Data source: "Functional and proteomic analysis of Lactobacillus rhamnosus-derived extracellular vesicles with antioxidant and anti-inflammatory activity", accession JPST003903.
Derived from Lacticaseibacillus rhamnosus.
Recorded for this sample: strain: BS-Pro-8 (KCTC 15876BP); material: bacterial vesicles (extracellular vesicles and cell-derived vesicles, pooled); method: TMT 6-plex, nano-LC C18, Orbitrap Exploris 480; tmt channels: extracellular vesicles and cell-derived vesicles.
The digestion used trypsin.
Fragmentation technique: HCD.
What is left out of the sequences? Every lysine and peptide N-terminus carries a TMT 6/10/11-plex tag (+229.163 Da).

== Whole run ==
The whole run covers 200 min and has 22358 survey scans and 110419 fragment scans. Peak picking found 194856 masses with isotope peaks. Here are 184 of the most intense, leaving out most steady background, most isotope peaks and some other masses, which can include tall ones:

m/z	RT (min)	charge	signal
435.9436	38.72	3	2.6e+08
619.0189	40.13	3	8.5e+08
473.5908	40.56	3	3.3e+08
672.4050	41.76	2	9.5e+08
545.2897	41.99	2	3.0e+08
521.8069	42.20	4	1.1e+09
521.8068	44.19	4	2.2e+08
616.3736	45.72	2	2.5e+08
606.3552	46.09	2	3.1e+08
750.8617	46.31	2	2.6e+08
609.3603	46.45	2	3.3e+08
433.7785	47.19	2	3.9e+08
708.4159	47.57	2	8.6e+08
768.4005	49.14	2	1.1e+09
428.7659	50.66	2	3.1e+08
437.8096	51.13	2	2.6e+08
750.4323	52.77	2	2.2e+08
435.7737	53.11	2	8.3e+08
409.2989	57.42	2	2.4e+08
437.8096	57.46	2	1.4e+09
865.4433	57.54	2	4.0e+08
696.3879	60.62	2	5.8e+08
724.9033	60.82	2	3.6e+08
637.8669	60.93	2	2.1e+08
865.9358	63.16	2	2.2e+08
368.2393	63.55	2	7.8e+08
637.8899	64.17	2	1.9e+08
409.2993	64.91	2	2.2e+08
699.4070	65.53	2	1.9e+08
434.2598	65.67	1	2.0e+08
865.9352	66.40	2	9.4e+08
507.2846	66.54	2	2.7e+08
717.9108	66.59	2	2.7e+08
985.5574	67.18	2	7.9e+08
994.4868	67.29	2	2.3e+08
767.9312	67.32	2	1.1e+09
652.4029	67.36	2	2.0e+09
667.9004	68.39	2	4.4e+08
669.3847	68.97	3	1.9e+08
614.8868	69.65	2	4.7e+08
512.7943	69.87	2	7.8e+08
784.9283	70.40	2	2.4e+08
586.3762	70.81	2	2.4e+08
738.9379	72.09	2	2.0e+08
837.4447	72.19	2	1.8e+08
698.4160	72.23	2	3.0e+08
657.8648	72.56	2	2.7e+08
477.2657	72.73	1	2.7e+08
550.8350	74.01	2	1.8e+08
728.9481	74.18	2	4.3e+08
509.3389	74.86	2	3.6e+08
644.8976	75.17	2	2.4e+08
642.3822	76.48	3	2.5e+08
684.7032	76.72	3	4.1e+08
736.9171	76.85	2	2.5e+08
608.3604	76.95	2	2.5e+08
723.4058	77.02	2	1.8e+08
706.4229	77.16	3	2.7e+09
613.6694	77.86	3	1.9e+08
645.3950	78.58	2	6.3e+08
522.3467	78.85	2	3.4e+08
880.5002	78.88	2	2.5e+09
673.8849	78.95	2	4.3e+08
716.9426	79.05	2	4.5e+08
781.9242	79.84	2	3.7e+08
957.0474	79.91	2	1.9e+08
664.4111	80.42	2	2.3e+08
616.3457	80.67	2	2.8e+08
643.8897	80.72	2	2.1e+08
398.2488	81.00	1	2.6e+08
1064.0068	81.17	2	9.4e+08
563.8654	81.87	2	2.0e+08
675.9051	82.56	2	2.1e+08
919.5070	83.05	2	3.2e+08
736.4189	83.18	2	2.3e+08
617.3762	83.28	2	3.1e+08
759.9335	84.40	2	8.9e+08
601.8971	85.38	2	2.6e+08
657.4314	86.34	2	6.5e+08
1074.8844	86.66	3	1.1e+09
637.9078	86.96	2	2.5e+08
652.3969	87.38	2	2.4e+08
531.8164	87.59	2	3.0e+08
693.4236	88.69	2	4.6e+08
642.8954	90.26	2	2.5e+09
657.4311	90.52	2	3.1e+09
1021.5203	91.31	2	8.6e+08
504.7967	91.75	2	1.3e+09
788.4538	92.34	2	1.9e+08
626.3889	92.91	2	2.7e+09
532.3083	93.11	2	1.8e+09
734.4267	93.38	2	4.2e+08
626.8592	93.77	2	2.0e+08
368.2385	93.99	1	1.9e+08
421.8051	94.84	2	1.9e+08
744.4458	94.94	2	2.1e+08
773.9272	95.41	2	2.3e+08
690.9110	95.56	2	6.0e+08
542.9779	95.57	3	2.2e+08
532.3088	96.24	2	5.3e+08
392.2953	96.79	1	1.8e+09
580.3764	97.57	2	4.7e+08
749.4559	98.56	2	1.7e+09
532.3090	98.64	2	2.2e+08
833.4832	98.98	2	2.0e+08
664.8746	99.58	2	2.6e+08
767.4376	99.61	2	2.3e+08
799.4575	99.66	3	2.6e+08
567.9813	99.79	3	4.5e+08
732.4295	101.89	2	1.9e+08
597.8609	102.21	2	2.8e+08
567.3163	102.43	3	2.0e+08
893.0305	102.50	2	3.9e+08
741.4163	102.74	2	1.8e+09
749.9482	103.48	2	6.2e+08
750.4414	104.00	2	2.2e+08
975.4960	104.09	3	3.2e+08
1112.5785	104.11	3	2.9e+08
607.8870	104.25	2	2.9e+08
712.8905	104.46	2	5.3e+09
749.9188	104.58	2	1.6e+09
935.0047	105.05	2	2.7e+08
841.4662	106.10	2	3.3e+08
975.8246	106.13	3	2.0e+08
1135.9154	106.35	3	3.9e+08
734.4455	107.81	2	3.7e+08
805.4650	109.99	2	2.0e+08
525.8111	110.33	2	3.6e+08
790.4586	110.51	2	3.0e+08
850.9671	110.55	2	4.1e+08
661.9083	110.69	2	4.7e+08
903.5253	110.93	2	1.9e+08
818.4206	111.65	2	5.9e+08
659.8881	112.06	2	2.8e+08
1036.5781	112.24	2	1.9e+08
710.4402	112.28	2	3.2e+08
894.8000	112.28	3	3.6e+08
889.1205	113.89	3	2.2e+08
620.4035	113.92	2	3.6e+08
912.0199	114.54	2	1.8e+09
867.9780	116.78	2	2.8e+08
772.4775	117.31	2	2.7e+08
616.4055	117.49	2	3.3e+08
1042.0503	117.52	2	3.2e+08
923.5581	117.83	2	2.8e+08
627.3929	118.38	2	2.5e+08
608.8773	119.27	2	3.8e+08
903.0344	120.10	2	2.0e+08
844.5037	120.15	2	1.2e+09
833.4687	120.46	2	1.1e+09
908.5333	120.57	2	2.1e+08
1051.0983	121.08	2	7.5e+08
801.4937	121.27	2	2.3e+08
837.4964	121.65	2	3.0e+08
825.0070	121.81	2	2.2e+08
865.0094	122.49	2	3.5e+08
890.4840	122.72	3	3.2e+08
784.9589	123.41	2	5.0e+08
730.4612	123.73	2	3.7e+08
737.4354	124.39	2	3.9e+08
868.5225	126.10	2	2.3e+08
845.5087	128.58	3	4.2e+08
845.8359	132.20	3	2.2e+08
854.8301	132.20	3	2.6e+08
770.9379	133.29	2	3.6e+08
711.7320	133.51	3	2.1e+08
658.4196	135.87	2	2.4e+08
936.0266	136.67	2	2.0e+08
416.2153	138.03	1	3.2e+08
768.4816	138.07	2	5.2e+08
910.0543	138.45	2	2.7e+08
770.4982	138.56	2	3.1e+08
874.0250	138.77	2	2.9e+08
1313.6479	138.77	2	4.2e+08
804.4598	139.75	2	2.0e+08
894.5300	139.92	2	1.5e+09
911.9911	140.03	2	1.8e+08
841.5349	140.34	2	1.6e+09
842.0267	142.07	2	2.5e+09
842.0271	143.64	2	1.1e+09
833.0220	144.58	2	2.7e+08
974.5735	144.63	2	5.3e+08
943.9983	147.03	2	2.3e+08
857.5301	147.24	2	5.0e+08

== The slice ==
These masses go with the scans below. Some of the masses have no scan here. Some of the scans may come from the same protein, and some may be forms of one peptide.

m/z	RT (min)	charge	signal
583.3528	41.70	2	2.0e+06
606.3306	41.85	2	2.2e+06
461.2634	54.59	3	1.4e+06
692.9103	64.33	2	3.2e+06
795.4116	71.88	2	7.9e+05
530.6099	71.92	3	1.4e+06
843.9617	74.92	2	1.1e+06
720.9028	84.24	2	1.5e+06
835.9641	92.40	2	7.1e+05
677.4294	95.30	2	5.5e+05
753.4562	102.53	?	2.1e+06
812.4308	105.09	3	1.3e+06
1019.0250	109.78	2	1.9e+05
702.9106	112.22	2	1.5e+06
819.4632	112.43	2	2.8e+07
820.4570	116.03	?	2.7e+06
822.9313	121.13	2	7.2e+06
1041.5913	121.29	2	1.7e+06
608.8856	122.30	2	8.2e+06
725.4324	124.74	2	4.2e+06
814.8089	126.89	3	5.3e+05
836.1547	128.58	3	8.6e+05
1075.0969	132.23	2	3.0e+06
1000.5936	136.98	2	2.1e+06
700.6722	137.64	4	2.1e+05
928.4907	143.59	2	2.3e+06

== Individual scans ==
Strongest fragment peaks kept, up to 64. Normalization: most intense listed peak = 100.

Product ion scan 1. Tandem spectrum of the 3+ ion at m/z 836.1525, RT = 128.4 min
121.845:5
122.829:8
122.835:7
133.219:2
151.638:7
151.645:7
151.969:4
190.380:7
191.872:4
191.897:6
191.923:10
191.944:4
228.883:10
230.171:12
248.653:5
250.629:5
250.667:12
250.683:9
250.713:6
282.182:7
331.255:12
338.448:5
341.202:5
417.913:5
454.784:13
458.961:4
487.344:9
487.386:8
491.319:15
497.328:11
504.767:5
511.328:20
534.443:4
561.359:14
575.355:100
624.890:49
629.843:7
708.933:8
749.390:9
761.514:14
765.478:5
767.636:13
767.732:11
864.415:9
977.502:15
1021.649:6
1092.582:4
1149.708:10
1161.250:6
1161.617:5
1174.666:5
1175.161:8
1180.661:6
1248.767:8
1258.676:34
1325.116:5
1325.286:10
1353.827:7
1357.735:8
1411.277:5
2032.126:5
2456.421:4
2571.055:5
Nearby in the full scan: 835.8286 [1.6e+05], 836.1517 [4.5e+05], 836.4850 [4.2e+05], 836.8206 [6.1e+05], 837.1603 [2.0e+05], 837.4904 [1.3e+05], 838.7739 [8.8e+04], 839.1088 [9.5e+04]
Fragment matches: 230.171: intact tag, 282.182: int. PAI, 454.784: b4 2+, 511.328: b5 2+, 575.355: b6 2+, 624.890: b7 2+, 629.843: y9 2+, 708.933: b9 2+, 749.390: y4, 765.478: b10 2+, 864.415: y5, 977.502: y6, 1021.649: b5, 1149.708: b6, 1161.617: y8, 1248.767: b7, 1258.676: y9, 1357.735: y10
Assignment: KGTYIQVPAIIDKEED
Assignment confidence: very high

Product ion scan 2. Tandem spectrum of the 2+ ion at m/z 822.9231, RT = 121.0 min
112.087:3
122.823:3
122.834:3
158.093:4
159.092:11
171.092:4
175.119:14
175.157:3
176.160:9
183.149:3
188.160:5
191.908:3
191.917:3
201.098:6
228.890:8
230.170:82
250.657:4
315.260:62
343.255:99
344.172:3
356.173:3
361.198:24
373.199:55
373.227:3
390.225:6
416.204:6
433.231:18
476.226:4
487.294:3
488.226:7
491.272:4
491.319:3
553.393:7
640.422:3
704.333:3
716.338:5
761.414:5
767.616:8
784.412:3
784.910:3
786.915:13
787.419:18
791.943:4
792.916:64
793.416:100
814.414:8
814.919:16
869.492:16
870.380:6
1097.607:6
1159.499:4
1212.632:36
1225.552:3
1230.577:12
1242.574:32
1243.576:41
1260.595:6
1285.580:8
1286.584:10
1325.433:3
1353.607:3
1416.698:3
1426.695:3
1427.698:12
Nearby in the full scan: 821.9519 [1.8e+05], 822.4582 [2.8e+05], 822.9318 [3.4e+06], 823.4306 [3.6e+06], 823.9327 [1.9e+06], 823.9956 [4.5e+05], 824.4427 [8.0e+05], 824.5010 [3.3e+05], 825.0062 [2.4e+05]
Fragment matches: no ion series assigned
Assignment: none found

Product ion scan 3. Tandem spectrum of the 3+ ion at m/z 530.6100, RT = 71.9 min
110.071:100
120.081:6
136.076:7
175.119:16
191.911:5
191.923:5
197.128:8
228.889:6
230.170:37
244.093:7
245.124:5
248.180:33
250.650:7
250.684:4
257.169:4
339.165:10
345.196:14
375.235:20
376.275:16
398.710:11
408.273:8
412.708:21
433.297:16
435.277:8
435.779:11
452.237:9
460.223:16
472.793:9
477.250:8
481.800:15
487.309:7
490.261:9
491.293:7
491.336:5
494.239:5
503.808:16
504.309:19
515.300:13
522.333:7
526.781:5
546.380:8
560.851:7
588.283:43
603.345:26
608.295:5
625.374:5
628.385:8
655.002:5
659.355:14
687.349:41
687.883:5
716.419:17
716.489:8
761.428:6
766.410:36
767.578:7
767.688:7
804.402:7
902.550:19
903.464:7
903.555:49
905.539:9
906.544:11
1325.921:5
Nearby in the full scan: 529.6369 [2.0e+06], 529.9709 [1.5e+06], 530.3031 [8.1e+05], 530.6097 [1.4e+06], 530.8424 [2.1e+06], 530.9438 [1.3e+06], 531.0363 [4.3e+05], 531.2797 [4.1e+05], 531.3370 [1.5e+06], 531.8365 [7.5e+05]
Fragment matches: 110.071: imm H, 136.076: imm Y, 175.119: y1, 230.170: intact tag, 244.093: int. DQ, 245.124: y2-NH3, 345.196: b1, 375.235: y3, 412.708: b5 2+, 452.237: y7 2+, 460.223: b2, 490.261: y4, 494.239: b6 2+, 588.283: b3, 603.345: y5, 608.295: b8 2+, 659.355: a4, 687.349: b4, 766.410: y6, 903.464: y7
Assignment: DDQVHYIDLSR
Assignment confidence: very high

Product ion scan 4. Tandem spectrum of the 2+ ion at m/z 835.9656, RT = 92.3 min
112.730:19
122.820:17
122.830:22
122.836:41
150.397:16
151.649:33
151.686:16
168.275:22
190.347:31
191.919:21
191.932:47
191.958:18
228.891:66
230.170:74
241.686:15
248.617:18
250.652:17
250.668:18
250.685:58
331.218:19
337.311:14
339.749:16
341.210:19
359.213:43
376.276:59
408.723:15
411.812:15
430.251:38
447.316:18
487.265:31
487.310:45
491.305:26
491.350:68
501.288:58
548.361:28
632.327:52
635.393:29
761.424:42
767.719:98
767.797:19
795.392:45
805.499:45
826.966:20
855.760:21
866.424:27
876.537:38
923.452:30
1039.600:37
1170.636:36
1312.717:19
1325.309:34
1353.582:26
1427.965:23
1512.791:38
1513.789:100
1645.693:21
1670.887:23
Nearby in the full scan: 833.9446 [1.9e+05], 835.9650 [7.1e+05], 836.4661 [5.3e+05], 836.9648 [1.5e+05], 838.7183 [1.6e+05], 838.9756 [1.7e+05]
Fragment matches: 230.170: intact tag, 331.218: a1, 359.213: b1, 376.276: y1, 430.251: b2, 447.316: y2, 501.288: b3, 548.361: y3, 632.327: b4, 635.393: y4, 795.392: b5, 805.499: y6, 826.966: parent-H2O 2+, 866.424: b6, 876.537: y7, 923.452: b7, 1039.600: y8, 1170.636: y9, 1312.717: y11
Assignment: EAAMYAGLSTAK
Assignment confidence: very high

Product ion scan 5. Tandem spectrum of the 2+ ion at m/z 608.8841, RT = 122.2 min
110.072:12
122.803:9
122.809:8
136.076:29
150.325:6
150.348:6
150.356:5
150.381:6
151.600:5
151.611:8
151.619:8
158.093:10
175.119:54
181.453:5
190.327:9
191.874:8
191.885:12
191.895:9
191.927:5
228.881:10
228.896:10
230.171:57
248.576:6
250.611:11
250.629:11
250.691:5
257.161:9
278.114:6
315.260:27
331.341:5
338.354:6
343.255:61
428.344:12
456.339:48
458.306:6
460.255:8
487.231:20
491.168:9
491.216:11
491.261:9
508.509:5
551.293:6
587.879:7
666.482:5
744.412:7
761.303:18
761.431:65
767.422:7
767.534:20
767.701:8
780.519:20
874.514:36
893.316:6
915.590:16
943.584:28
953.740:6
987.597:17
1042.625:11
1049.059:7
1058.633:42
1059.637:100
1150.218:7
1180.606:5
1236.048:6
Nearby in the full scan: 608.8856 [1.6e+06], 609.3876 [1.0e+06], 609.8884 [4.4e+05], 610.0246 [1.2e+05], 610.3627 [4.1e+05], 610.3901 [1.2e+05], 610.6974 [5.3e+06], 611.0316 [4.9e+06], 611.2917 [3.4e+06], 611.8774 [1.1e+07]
Fragment matches: 136.076: imm Y, 158.093: y1-NH3, 175.119: y1, 230.171: intact tag, 257.161: y2-NH3, 278.114: int. GGY, 315.260: a1, 343.255: b1, 428.344: a2, 456.339: b2, 551.293: y5, 666.482: b4, 744.412: y7-NH3, 761.431: y7, 780.519: b6, 874.514: y8, 915.590: a7, 943.584: b7
Assignment: LLPLGGYVR
Assignment confidence: very high

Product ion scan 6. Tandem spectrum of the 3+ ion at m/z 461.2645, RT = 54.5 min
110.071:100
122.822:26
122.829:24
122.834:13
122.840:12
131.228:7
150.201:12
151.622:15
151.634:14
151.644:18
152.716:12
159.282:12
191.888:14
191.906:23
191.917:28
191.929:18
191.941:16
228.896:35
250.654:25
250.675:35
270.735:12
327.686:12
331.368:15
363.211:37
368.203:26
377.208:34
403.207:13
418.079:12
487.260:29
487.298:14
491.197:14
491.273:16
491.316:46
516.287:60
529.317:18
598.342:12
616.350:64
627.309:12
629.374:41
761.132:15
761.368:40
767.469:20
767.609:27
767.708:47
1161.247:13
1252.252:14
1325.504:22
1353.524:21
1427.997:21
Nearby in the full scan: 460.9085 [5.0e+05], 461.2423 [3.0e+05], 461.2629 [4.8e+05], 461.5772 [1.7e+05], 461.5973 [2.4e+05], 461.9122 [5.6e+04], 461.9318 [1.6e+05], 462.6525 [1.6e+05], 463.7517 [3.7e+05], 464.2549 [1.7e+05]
Fragment matches: 110.071: imm H, 368.203: b5-H2O 2+, 377.208: b5 2+, 403.207: y3, 516.287: y4, 529.317: b3, 598.342: b4-H2O, 616.350: b4, 629.374: y5
Assignment: EIGSHLLNNR
Assignment confidence: moderate

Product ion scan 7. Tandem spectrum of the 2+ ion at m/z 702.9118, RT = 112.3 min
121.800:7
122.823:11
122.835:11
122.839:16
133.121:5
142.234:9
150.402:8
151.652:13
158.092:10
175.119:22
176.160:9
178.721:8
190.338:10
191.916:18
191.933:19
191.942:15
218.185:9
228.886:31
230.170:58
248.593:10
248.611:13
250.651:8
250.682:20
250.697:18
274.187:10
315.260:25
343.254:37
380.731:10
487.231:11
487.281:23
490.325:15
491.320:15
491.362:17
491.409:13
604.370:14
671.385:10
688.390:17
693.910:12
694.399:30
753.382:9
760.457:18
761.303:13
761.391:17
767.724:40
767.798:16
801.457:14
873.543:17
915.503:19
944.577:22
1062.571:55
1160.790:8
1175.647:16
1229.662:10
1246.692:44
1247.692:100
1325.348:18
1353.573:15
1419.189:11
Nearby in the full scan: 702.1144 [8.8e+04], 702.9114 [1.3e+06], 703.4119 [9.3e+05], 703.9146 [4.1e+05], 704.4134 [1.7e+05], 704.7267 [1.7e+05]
Fragment matches: 158.092: y1-NH3, 175.119: y1, 230.170: intact tag, 315.260: a1, 343.254: b1, 490.325: b2, 604.370: b3, 693.910: parent-H2O 2+, 694.399: parent-NH3 2+, 760.457: b5, 801.457: y8, 873.543: b6, 915.503: y9, 944.577: b7, 1062.571: y10
Assignment: LFNVGLAQGTR
Assignment confidence: very high

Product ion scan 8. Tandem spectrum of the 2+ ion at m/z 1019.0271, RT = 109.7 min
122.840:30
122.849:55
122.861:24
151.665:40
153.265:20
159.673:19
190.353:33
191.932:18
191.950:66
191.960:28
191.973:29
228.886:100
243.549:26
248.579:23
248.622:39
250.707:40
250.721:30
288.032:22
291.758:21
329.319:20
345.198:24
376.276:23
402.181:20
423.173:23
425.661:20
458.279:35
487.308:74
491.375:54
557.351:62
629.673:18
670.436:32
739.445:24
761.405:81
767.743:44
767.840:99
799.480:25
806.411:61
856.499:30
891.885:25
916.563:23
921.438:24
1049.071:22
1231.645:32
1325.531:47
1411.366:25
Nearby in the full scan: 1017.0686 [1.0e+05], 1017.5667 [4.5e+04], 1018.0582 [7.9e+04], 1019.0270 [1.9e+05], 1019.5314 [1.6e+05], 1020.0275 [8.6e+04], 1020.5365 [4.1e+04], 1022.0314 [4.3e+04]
Fragment matches: 345.198: b1, 376.276: y1, 458.279: b2, 487.308: y2-H2O, 557.351: b3, 670.436: b4, 799.480: b5, 806.411: y5, 856.499: b6, 921.438: y6, 1231.645: b9
Assignment: DLVIEGYPN[Deamidated]GDEEK
Assignment confidence: high

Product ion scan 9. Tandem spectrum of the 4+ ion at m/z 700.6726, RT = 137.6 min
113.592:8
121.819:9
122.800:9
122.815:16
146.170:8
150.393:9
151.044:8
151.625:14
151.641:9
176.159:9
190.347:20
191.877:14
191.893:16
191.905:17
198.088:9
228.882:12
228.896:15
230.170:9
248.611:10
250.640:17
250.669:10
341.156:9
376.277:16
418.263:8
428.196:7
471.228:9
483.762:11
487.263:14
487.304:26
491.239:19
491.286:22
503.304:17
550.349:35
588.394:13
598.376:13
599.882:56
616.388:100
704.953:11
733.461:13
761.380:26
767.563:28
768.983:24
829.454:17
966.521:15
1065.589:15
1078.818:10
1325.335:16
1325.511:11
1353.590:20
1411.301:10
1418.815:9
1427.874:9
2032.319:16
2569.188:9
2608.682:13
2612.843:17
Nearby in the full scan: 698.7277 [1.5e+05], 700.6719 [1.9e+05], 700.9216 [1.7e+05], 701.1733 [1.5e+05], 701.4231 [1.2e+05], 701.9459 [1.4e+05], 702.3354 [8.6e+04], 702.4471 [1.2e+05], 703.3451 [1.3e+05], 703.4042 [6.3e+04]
Fragment matches: 230.170: intact tag, 483.762: y8 2+, 550.349: b7 2+, 599.882: b8 2+, 704.953: b10 2+, 733.461: b11 2+, 768.983: b12 2+, 829.454: y7, 966.521: y8, 1065.589: y9
Assignment: KAAAIGEVPIGAVVVHDQQIIGR
Assignment confidence: high

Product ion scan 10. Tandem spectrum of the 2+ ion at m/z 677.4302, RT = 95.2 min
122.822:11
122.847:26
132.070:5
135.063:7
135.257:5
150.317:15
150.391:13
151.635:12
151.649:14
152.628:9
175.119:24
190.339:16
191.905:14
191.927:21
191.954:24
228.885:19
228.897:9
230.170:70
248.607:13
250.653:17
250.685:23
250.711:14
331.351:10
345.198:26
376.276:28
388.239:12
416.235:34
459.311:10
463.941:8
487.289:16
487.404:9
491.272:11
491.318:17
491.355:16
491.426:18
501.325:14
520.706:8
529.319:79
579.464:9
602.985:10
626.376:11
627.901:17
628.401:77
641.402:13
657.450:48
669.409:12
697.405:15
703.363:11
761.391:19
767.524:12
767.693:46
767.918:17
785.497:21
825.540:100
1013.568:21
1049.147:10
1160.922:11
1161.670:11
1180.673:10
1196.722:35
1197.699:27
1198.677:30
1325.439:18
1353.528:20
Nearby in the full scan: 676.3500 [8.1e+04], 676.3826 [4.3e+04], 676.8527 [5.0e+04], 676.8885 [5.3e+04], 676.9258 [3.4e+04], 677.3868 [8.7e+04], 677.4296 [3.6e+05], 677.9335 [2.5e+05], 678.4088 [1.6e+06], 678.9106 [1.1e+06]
Fragment matches: 230.170: intact tag, 345.198: b1, 376.276: y1, 388.239: a2, 416.235: b2, 501.325: a3, 529.319: b3, 626.376: b4, 657.450: y4, 697.405: b5, 825.540: y6
Assignment: DALPAPALK
Assignment confidence: moderate

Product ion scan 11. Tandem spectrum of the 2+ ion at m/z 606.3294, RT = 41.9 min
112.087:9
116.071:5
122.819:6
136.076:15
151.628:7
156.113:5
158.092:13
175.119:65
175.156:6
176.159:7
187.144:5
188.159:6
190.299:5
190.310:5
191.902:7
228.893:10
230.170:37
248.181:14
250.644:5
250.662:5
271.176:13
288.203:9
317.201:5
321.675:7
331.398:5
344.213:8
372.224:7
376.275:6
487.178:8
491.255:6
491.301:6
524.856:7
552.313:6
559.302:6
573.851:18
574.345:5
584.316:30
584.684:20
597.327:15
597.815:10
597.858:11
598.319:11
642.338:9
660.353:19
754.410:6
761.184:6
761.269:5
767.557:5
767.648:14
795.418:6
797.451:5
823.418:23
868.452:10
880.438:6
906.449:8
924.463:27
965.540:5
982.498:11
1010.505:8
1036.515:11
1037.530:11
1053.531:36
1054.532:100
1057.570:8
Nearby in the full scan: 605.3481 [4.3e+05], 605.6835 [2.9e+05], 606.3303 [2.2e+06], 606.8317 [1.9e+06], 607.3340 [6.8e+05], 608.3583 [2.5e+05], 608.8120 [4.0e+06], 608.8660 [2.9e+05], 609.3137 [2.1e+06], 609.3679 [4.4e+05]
Fragment matches: 112.087: imm R-NH3, 136.076: imm Y, 158.092: y1-NH3, 175.119: y1, 230.170: intact tag, 271.176: y2-NH3, 288.203: y2, 344.213: b1, 372.224: y3-NH3, 552.313: y4, 559.302: b3, 597.327: parent-H2O 2+, 597.815: parent-NH3 2+, 598.319: parent-NH3 2+ 13C, 642.338: b4-H2O, 660.353: b4, 754.410: y6, 795.418: a5, 823.418: b5, 868.452: y7, 906.449: b6-H2O, 924.463: b6
Assignment: NNTTYTLR
Assignment confidence: high

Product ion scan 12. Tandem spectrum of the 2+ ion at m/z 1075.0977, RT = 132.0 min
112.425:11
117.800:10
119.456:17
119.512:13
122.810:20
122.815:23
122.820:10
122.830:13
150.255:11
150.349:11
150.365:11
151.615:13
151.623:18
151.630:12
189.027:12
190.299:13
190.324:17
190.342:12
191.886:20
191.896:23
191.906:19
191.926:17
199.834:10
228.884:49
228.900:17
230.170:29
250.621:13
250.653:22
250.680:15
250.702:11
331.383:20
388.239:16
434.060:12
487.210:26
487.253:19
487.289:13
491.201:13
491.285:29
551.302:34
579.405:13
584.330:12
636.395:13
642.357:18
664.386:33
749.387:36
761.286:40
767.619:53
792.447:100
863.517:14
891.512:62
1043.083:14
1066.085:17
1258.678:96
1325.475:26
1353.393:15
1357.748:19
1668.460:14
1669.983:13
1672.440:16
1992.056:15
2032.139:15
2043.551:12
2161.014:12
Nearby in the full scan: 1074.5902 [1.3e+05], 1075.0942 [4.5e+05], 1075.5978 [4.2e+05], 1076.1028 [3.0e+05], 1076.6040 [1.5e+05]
Against scan 1, this peptide measures about 357.25 Da lighter. The peaks in common include that scan's y4, y9 and y10. Shifted by that mass: that scan's b5 to 664.386 (b4 here), b6 to 792.447 (b5 here), b7 to 891.512 (b6 here).
Fragment matches: 230.170: intact tag, 388.239: b2, 551.302: b3, 636.395: a4, 664.386: b4, 749.387: y4, 792.447: b5, 863.517: a6, 891.512: b6, 1066.085: parent-H2O 2+, 1258.678: y9, 1357.748: y10
Assignment: GTYIQVPAIIDKEED
Assignment confidence: high

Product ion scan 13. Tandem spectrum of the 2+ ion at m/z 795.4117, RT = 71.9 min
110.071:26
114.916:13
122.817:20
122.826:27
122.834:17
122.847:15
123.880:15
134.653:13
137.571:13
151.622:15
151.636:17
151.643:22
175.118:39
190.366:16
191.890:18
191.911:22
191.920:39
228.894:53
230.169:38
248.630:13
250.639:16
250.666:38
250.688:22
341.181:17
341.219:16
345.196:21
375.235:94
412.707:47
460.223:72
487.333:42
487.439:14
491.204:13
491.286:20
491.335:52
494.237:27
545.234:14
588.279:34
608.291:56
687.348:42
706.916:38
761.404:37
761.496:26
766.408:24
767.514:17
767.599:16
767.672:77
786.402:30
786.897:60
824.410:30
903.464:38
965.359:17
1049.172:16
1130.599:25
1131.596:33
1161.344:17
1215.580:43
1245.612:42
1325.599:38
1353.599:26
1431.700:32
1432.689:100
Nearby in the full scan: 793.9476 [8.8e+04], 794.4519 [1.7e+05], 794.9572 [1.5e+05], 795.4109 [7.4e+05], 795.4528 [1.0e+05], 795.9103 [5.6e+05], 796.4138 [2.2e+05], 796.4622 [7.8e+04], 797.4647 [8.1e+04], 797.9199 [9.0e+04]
The same neutral mass as scan 3, in a different charge state and at about the same time. The peaks in common include scan 3's b4, b5 2+, b6 2+, b8 2+, y1, y3, y6 and y7.
Fragment matches: 110.071: imm H, 175.118: y1, 230.169: intact tag, 345.196: b1, 375.235: y3, 412.707: b5 2+, 460.223: b2, 494.237: b6 2+, 588.279: b3, 608.291: b8 2+, 687.348: b4, 766.408: y6, 786.402: parent-H2O 2+, 786.897: parent-NH3 2+, 824.410: b5, 903.464: y7, 1130.599: y9, 1131.596: y9 13C, 1215.580: b8, 1245.612: y10
Assignment: DDQVHYIDLSR
Assignment confidence: very high

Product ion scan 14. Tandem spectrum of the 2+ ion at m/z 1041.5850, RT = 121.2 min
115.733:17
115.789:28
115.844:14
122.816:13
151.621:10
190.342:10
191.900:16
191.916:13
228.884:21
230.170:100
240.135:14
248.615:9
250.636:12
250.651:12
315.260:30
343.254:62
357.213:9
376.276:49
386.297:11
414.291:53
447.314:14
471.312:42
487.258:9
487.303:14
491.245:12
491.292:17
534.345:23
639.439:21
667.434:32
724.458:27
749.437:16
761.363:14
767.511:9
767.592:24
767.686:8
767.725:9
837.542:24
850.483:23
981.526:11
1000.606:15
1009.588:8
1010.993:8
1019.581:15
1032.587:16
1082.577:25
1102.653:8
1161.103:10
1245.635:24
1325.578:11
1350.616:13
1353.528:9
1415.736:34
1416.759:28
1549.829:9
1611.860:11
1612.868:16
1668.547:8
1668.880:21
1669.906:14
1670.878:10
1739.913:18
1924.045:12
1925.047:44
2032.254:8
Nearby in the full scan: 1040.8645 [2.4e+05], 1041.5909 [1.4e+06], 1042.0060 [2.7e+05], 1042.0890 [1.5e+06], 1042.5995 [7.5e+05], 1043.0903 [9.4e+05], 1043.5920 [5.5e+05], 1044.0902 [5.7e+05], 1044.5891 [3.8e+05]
Fragment matches: 230.170: intact tag, 315.260: a1, 343.254: b1, 376.276: y1, 386.297: a2, 414.291: b2, 447.314: y2, 471.312: b3, 534.345: y3, 639.439: a5, 667.434: b5, 724.458: b6, 749.437: y5, 837.542: b7, 850.483: y6, 981.526: y7, 1000.606: b8, 1032.587: parent-H2O 2+, 1082.577: y8, 1245.635: y9, 1415.736: y11, 1611.860: y13, 1612.868: y13 13C, 1668.880: y14, 1739.913: y15
Assignment: LAGPVGIYTMTSQSAK
Assignment confidence: very high

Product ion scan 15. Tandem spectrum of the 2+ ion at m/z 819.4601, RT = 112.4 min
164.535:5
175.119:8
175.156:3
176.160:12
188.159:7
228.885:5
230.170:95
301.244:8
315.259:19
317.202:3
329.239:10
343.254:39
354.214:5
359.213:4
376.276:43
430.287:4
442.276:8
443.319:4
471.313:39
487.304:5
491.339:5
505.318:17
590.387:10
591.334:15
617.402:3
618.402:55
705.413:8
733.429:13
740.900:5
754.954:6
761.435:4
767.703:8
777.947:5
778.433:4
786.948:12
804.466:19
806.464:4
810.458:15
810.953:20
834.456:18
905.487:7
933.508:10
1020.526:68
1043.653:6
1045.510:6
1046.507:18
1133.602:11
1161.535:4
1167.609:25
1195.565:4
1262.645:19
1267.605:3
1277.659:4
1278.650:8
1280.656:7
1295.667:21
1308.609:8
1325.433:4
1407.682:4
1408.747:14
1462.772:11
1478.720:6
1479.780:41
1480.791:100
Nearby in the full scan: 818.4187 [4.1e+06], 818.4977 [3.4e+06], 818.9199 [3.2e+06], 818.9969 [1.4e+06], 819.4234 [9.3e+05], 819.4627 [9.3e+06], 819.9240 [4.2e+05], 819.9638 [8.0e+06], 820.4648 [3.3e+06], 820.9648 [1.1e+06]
Fragment matches: 230.170: intact tag, 315.259: a1, 343.254: b1, 376.276: y1, 443.319: a2, 471.313: b2, 487.304: y2-H2O, 505.318: y2, 590.387: a3, 618.402: y3, 705.413: b4, 733.429: y4, 804.466: y5, 806.464: a5, 810.458: parent-H2O 2+, 810.953: parent-NH3 2+, 834.456: b5, 905.487: b6, 933.508: y6, 1020.526: b7, 1133.602: b8, 1167.609: y8, 1262.645: b9, 1277.659: y9-H2O, 1278.650: y9-NH3, 1295.667: y9
Assignment: LQFSEADLEK
Assignment confidence: very high

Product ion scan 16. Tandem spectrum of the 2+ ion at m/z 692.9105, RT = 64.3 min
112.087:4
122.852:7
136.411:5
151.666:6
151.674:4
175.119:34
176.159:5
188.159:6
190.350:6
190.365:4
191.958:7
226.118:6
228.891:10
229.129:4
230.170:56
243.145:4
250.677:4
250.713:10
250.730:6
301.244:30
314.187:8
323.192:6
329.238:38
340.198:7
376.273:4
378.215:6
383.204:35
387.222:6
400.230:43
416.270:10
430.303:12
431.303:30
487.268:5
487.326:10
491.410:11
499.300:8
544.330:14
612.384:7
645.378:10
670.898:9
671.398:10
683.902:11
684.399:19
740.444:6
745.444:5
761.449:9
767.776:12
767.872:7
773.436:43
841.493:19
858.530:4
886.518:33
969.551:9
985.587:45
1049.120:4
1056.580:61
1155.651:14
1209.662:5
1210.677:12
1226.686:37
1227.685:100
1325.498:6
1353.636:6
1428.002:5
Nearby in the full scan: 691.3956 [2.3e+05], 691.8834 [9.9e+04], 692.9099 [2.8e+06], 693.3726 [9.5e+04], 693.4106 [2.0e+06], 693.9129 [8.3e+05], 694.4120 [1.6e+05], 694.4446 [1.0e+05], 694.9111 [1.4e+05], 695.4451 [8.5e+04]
Fragment matches: 112.087: imm R-NH3, 175.119: y1, 226.118: int. PGA, 229.129: y2-NH3, 230.170: intact tag, 301.244: a1, 329.238: b1, 383.204: y4-NH3, 400.230: y4, 416.270: b2, 499.300: y5, 544.330: b3, 612.384: y6, 645.378: b4, 683.902: parent-H2O 2+, 684.399: parent-NH3 2+, 740.444: y7, 745.444: a5, 773.436: b5, 841.493: y8, 858.530: a6, 886.518: b6, 969.551: y9, 985.587: b7, 1056.580: y10
Assignment: VSQTQIVPGAR
Assignment confidence: very high

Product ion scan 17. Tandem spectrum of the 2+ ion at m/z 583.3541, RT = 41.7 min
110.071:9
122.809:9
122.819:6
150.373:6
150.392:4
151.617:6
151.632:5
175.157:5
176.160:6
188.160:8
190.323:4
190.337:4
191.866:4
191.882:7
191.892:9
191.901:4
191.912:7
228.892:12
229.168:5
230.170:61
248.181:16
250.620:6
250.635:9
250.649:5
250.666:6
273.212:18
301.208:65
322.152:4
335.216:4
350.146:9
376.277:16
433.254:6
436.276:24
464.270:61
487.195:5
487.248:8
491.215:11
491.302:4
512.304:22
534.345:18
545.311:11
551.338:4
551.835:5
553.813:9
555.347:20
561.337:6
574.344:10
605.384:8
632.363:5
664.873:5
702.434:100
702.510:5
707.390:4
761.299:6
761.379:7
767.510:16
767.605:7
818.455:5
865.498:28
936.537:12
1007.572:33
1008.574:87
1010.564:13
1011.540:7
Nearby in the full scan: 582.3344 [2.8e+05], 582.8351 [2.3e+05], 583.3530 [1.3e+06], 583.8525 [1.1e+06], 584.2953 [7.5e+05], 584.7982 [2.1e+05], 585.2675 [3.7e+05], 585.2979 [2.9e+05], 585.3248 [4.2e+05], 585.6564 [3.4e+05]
Fragment matches: 230.170: intact tag, 273.212: a1, 301.208: b1, 376.277: y1, 433.254: y6 2+, 436.276: a2, 464.270: b2, 534.345: y3, 574.344: parent-H2O 2+, 605.384: y4, 632.363: b4, 702.434: y5, 865.498: y6
Assignment: AYPAGTK
Assignment confidence: moderate

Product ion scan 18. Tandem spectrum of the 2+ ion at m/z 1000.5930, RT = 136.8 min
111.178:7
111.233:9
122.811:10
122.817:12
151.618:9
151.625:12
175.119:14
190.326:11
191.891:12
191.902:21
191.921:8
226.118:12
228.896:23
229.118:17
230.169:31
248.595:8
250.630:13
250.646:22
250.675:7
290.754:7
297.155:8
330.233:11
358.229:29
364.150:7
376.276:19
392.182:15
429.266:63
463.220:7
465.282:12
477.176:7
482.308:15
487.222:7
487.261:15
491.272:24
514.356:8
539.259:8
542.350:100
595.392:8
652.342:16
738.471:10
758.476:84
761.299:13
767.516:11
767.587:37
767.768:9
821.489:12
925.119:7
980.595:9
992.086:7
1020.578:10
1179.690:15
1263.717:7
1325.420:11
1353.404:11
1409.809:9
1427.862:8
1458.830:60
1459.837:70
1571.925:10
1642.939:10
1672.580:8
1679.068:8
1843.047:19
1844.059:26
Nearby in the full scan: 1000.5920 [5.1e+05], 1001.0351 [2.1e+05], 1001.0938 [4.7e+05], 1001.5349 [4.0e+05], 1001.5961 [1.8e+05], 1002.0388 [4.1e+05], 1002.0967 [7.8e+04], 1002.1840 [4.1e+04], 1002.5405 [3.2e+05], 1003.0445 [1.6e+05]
Fragment matches: 175.119: y1, 230.169: intact tag, 297.155: int. AQP, 330.233: a1, 358.229: b1, 429.266: b2, 465.282: y4-NH3, 482.308: y4, 514.356: a3, 542.350: b3, 595.392: y5, 738.471: b5, 821.489: y7, 980.595: b7, 1020.578: y9, 1179.690: b9, 1458.830: y13, 1459.837: y13 13C, 1571.925: y14, 1642.939: y15
Assignment: QALPVLEAQPELPPLR
Assignment confidence: very high

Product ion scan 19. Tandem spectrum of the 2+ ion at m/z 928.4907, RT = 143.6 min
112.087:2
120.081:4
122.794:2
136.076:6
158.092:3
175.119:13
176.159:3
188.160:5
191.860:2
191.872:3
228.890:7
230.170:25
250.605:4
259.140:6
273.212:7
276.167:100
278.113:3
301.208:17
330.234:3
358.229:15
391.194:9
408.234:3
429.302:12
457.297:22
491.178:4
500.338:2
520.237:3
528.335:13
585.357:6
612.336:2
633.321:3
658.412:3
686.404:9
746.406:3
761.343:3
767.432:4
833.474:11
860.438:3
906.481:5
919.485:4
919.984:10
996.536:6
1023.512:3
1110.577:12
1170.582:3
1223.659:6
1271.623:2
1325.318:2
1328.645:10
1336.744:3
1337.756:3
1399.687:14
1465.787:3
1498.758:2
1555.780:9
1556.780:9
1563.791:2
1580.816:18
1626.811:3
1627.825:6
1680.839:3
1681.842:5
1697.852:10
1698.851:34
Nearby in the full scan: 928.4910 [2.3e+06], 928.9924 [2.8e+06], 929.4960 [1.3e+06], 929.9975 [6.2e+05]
Fragment matches: 112.087: imm R-NH3, 120.081: imm F, 136.076: imm Y, 158.092: y1-NH3, 175.119: y1, 230.170: intact tag, 259.140: y2-NH3, 273.212: a1, 276.167: y2, 278.113: int. YN, 301.208: b1, 330.234: a2, 358.229: b2, 391.194: y3, 429.302: a3, 457.297: b3, 500.338: a4, 520.237: y4, 528.335: b4, 585.357: b5, 633.321: y5, 658.412: a6, 686.404: b6, 746.406: y6, 833.474: b7, 919.485: parent-H2O 2+, 919.984: parent-NH3 2+, 996.536: b8, 1023.512: y8, 1110.577: b9, 1170.582: y9, 1223.659: b10, 1271.623: y10, 1328.645: y11, 1336.744: b11, 1337.756: b11 13C, 1399.687: y12, 1465.787: b12, 1498.758: y13, 1555.780: y14, 1556.780: y14 13C, 1563.791: b13-NH3, 1580.816: b13
Assignment: AGVAGTFYNLLEDTR
Assignment confidence: very high

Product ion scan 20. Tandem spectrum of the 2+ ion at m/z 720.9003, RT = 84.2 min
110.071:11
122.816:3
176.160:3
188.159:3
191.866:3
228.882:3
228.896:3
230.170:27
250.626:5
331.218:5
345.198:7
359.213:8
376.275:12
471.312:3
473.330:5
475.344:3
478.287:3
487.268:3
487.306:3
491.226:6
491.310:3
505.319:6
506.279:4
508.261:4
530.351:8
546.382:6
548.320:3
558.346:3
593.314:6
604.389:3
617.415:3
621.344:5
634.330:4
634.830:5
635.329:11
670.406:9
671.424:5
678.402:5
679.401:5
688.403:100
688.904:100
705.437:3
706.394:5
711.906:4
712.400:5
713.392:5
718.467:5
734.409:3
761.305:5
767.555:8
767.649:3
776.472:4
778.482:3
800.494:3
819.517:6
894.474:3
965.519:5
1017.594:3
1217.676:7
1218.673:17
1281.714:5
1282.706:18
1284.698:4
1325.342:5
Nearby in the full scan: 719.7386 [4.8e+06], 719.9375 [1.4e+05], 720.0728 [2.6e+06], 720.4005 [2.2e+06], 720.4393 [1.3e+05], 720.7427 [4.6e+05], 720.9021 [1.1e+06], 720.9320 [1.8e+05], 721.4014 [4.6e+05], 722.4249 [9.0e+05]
Fragment matches: 230.170: intact tag, 331.218: a1, 359.213: b1, 376.275: y1, 473.330: y2, 478.287: a2, 506.279: b2, 530.351: y3, 593.314: b3, 670.406: y5-CH4SO, 678.402: a4, 679.401: a4 13C, 688.403: parent-CH4SO 2+, 688.904: parent-CH4SO 2+ 13C, 706.394: b4, 734.409: y5, 1017.594: y8-CH4SO
Assignment: EFSIGM[Oxidation]GPK at M+1
Assignment confidence: high

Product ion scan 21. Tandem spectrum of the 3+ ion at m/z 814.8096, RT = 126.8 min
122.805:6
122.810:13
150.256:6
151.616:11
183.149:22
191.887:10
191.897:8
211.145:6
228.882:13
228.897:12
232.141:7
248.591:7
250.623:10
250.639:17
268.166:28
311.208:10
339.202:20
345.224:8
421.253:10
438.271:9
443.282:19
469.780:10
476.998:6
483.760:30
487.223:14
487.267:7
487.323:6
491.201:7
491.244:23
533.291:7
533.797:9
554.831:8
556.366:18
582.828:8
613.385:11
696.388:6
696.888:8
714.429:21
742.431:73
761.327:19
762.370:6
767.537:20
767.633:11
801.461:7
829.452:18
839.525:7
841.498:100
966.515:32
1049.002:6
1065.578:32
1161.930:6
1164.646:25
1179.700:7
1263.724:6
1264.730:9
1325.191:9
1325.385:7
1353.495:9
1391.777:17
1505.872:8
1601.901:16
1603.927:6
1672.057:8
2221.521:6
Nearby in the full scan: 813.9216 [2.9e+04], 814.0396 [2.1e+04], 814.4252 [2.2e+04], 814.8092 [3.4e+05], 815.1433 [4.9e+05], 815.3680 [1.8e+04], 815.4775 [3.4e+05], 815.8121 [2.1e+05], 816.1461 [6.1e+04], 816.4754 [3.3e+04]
Against scan 9, this peptide measures about 357.25 Da lighter. Recurring here: scan 9's y7, y8, y8 2+ and y9.
Fragment matches: 183.149: int. PI-CO, 211.145: int. PI, 232.141: y2, 268.166: int. PIG, 339.202: int. PIGA, 345.224: y3, 438.271: int. PIGAV, 443.282: b3, 483.760: y8 2+, 533.291: y9 2+, 533.797: y9 2+ 13C, 556.366: b4, 582.828: y10 2+, 613.385: b5, 696.388: y13 2+, 696.888: y13 2+ 13C, 714.429: y6, 742.431: b6, 801.461: y15 2+, 829.452: y7, 841.498: b7, 966.515: y8, 1065.578: y9, 1164.646: y10, 1179.700: b11, 1263.724: y11, 1264.730: y11 13C, 1391.777: y13, 1601.901: y15
Assignment: AAAIGEVPIGAVVVHDQQIIGR
Assignment confidence: very high

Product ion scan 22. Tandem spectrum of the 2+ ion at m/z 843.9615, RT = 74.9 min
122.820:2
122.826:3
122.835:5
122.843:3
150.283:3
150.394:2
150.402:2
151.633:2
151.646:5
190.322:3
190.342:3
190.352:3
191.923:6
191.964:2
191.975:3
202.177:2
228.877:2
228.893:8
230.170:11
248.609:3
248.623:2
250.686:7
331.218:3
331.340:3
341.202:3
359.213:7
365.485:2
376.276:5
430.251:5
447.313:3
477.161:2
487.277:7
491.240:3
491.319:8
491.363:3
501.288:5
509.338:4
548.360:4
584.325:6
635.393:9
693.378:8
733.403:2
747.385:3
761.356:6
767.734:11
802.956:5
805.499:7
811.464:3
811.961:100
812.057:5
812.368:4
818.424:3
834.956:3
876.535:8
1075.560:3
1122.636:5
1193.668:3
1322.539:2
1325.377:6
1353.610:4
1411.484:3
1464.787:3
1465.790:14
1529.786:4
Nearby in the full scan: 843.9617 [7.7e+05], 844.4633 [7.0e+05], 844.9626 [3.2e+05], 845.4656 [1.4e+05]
Relative to scan 4, this peptide measures about 15.99 Da heavier. Shared peaks include scan 4's b2, b3, y1, y2, y3, y4, y6 and y7.
Fragment matches: 230.170: intact tag, 331.218: a1, 359.213: b1, 376.276: y1, 430.251: b2, 447.313: y2, 501.288: b3, 548.360: y3, 584.325: b4-CH4SO, 635.393: y4, 747.385: b5-CH4SO, 805.499: y6, 811.961: parent-CH4SO 2+, 818.424: b6-CH4SO, 834.956: parent-H2O 2+, 876.535: y7, 1075.560: b9-CH4SO, 1122.636: y9-CH4SO, 1193.668: y10-CH4SO
Assignment: EAAM[Oxidation]YAGLSTAK
Assignment confidence: very high

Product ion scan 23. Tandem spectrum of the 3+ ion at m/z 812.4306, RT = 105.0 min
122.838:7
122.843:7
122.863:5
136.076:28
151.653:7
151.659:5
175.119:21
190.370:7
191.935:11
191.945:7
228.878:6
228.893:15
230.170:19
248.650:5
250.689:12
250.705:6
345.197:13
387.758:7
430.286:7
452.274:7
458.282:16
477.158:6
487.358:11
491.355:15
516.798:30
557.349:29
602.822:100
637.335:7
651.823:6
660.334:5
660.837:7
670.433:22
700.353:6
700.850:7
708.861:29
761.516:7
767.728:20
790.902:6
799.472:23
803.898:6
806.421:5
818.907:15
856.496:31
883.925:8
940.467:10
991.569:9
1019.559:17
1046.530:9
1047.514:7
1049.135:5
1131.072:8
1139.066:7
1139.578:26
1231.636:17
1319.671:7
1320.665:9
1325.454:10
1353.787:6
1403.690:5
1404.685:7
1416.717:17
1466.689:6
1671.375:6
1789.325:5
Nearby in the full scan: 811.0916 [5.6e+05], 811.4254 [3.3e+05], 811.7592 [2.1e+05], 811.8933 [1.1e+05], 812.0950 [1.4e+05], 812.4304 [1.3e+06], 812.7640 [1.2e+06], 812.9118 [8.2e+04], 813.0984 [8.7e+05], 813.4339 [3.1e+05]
Compared with scan 8, this peptide measures about 398.23 Da heavier. The peaks in common include that scan's b1, b2, b3, b4, b5, b6 and b9. Moved by the same mass: that scan's y6 to 1319.671 (y9 here).
Fragment matches: 136.076: imm Y, 175.119: y1, 230.170: intact tag, 345.197: b1, 387.758: y4 2+, 430.286: a2, 452.274: y5 2+, 458.282: b2, 516.798: y6 2+, 557.349: b3, 602.822: y8 2+, 651.823: y9-NH3 2+, 660.334: y9 2+, 660.837: y9 2+ 13C, 670.433: b4, 700.353: y10-NH3 2+, 700.850: y10-NH3 2+ 13C, 708.861: y10 2+, 799.472: b5, 806.421: parent-H2O 3+, 818.907: y12 2+, 856.496: b6, 991.569: a7, 1019.559: b7, 1131.072: b16 2+, 1231.636: b9, 1319.671: y9, 1320.665: y9 13C, 1403.690: b11, 1404.685: b11 13C, 1416.717: y10
Assignment: DLVIEGYPN[Deamidated]GDEEKLER
Assignment confidence: very high

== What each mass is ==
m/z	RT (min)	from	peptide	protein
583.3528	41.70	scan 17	AYPAGTK (uncertain)	Alanine racemase (A0AAP8IZR5), if the peptide is right
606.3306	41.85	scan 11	NNTTYTLR	Zinc metalloprotease (A0AAP7KKQ2)
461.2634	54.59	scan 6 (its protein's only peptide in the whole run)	EIGSHLLNNR (uncertain)	sepF, if the peptide is right (rests on one peptide)
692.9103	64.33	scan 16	VSQTQIVPGAR	Glycosyltransferase family 2 protein (A0A179Y4A7)
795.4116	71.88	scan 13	DDQVHYIDLSR	Glycosyltransferase family 2 protein (A0A179Y4A7)
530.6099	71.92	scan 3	DDQVHYIDLSR	Glycosyltransferase family 2 protein (A0A179Y4A7)
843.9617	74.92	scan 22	EAAM[Oxidation]YAGLSTAK	Glycosyltransferase family 2 protein (A0A179Y4A7)
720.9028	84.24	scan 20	EFSIGM[Oxidation]GPK at M+1	Zinc metalloprotease (A0AAP7KKQ2)
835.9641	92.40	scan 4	EAAMYAGLSTAK	Glycosyltransferase family 2 protein (A0A179Y4A7)
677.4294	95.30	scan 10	DALPAPALK (uncertain)	Serine hydrolase (A0AAP8J1Q7), if the peptide is right
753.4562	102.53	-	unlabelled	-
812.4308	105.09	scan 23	DLVIEGYPN[Deamidated]GDEEKLER	Zinc metalloprotease (A0AAP7KKQ2)
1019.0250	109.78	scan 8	DLVIEGYPN[Deamidated]GDEEK	Zinc metalloprotease (A0AAP7KKQ2)
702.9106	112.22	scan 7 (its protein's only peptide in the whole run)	LFNVGLAQGTR	PTS mannose transporter subunit IID (A0AAP7FY23) (rests on one peptide)
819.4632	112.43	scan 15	LQFSEADLEK	gatC
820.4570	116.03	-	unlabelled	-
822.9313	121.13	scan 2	unlabelled	-
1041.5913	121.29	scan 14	LAGPVGIYTMTSQSAK	Zinc metalloprotease (A0AAP7KKQ2)
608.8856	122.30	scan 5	LLPLGGYVR	Zinc metalloprotease (A0AAP7KKQ2)
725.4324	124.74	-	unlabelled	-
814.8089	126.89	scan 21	AAAIGEVPIGAVVVHDQQIIGR	tRNA-specific adenosine deaminase (A0A6N2Y3E9)
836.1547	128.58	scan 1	KGTYIQVPAIIDKEED	gatC
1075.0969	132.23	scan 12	GTYIQVPAIIDKEED	gatC
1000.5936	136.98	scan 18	QALPVLEAQPELPPLR	Alanine racemase (A0AAP8IZR5)
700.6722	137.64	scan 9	KAAAIGEVPIGAVVVHDQQIIGR	tRNA-specific adenosine deaminase (A0A6N2Y3E9)
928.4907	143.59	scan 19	AGVAGTFYNLLEDTR	tRNA-specific adenosine deaminase (A0A6N2Y3E9)

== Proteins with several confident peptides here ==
- Scans 1, 12 and 15: 3 peptides of Aspartyl/glutamyl-tRNA(Asn/Gln) amidotransferase subunit C (gatC, A0AAX0K5V8). These scans cover residues 16-25 and 83-98 of its 98 residues.
- Scans 3, 4, 13, 16 and 22: 3 peptides of Glycosyltransferase family 2 protein (HWN39_12720, A0A179Y4A7). These scans cover residues 62-72, 77-88 and 148-158 of its 309 residues.
- Scans 5, 8, 11, 14, 20 and 23: 6 peptides of Zinc metalloprotease (BWR10_07655, A0AAP7KKQ2). These scans cover residues 35-43, 50-66, 120-136 and 320-335 of its 413 residues.
- Scans 9, 19 and 21: 3 peptides of tRNA-specific adenosine deaminase (tadA_2, A0A6N2Y3E9). These scans cover residues 21-43 and 111-125 of its 170 residues.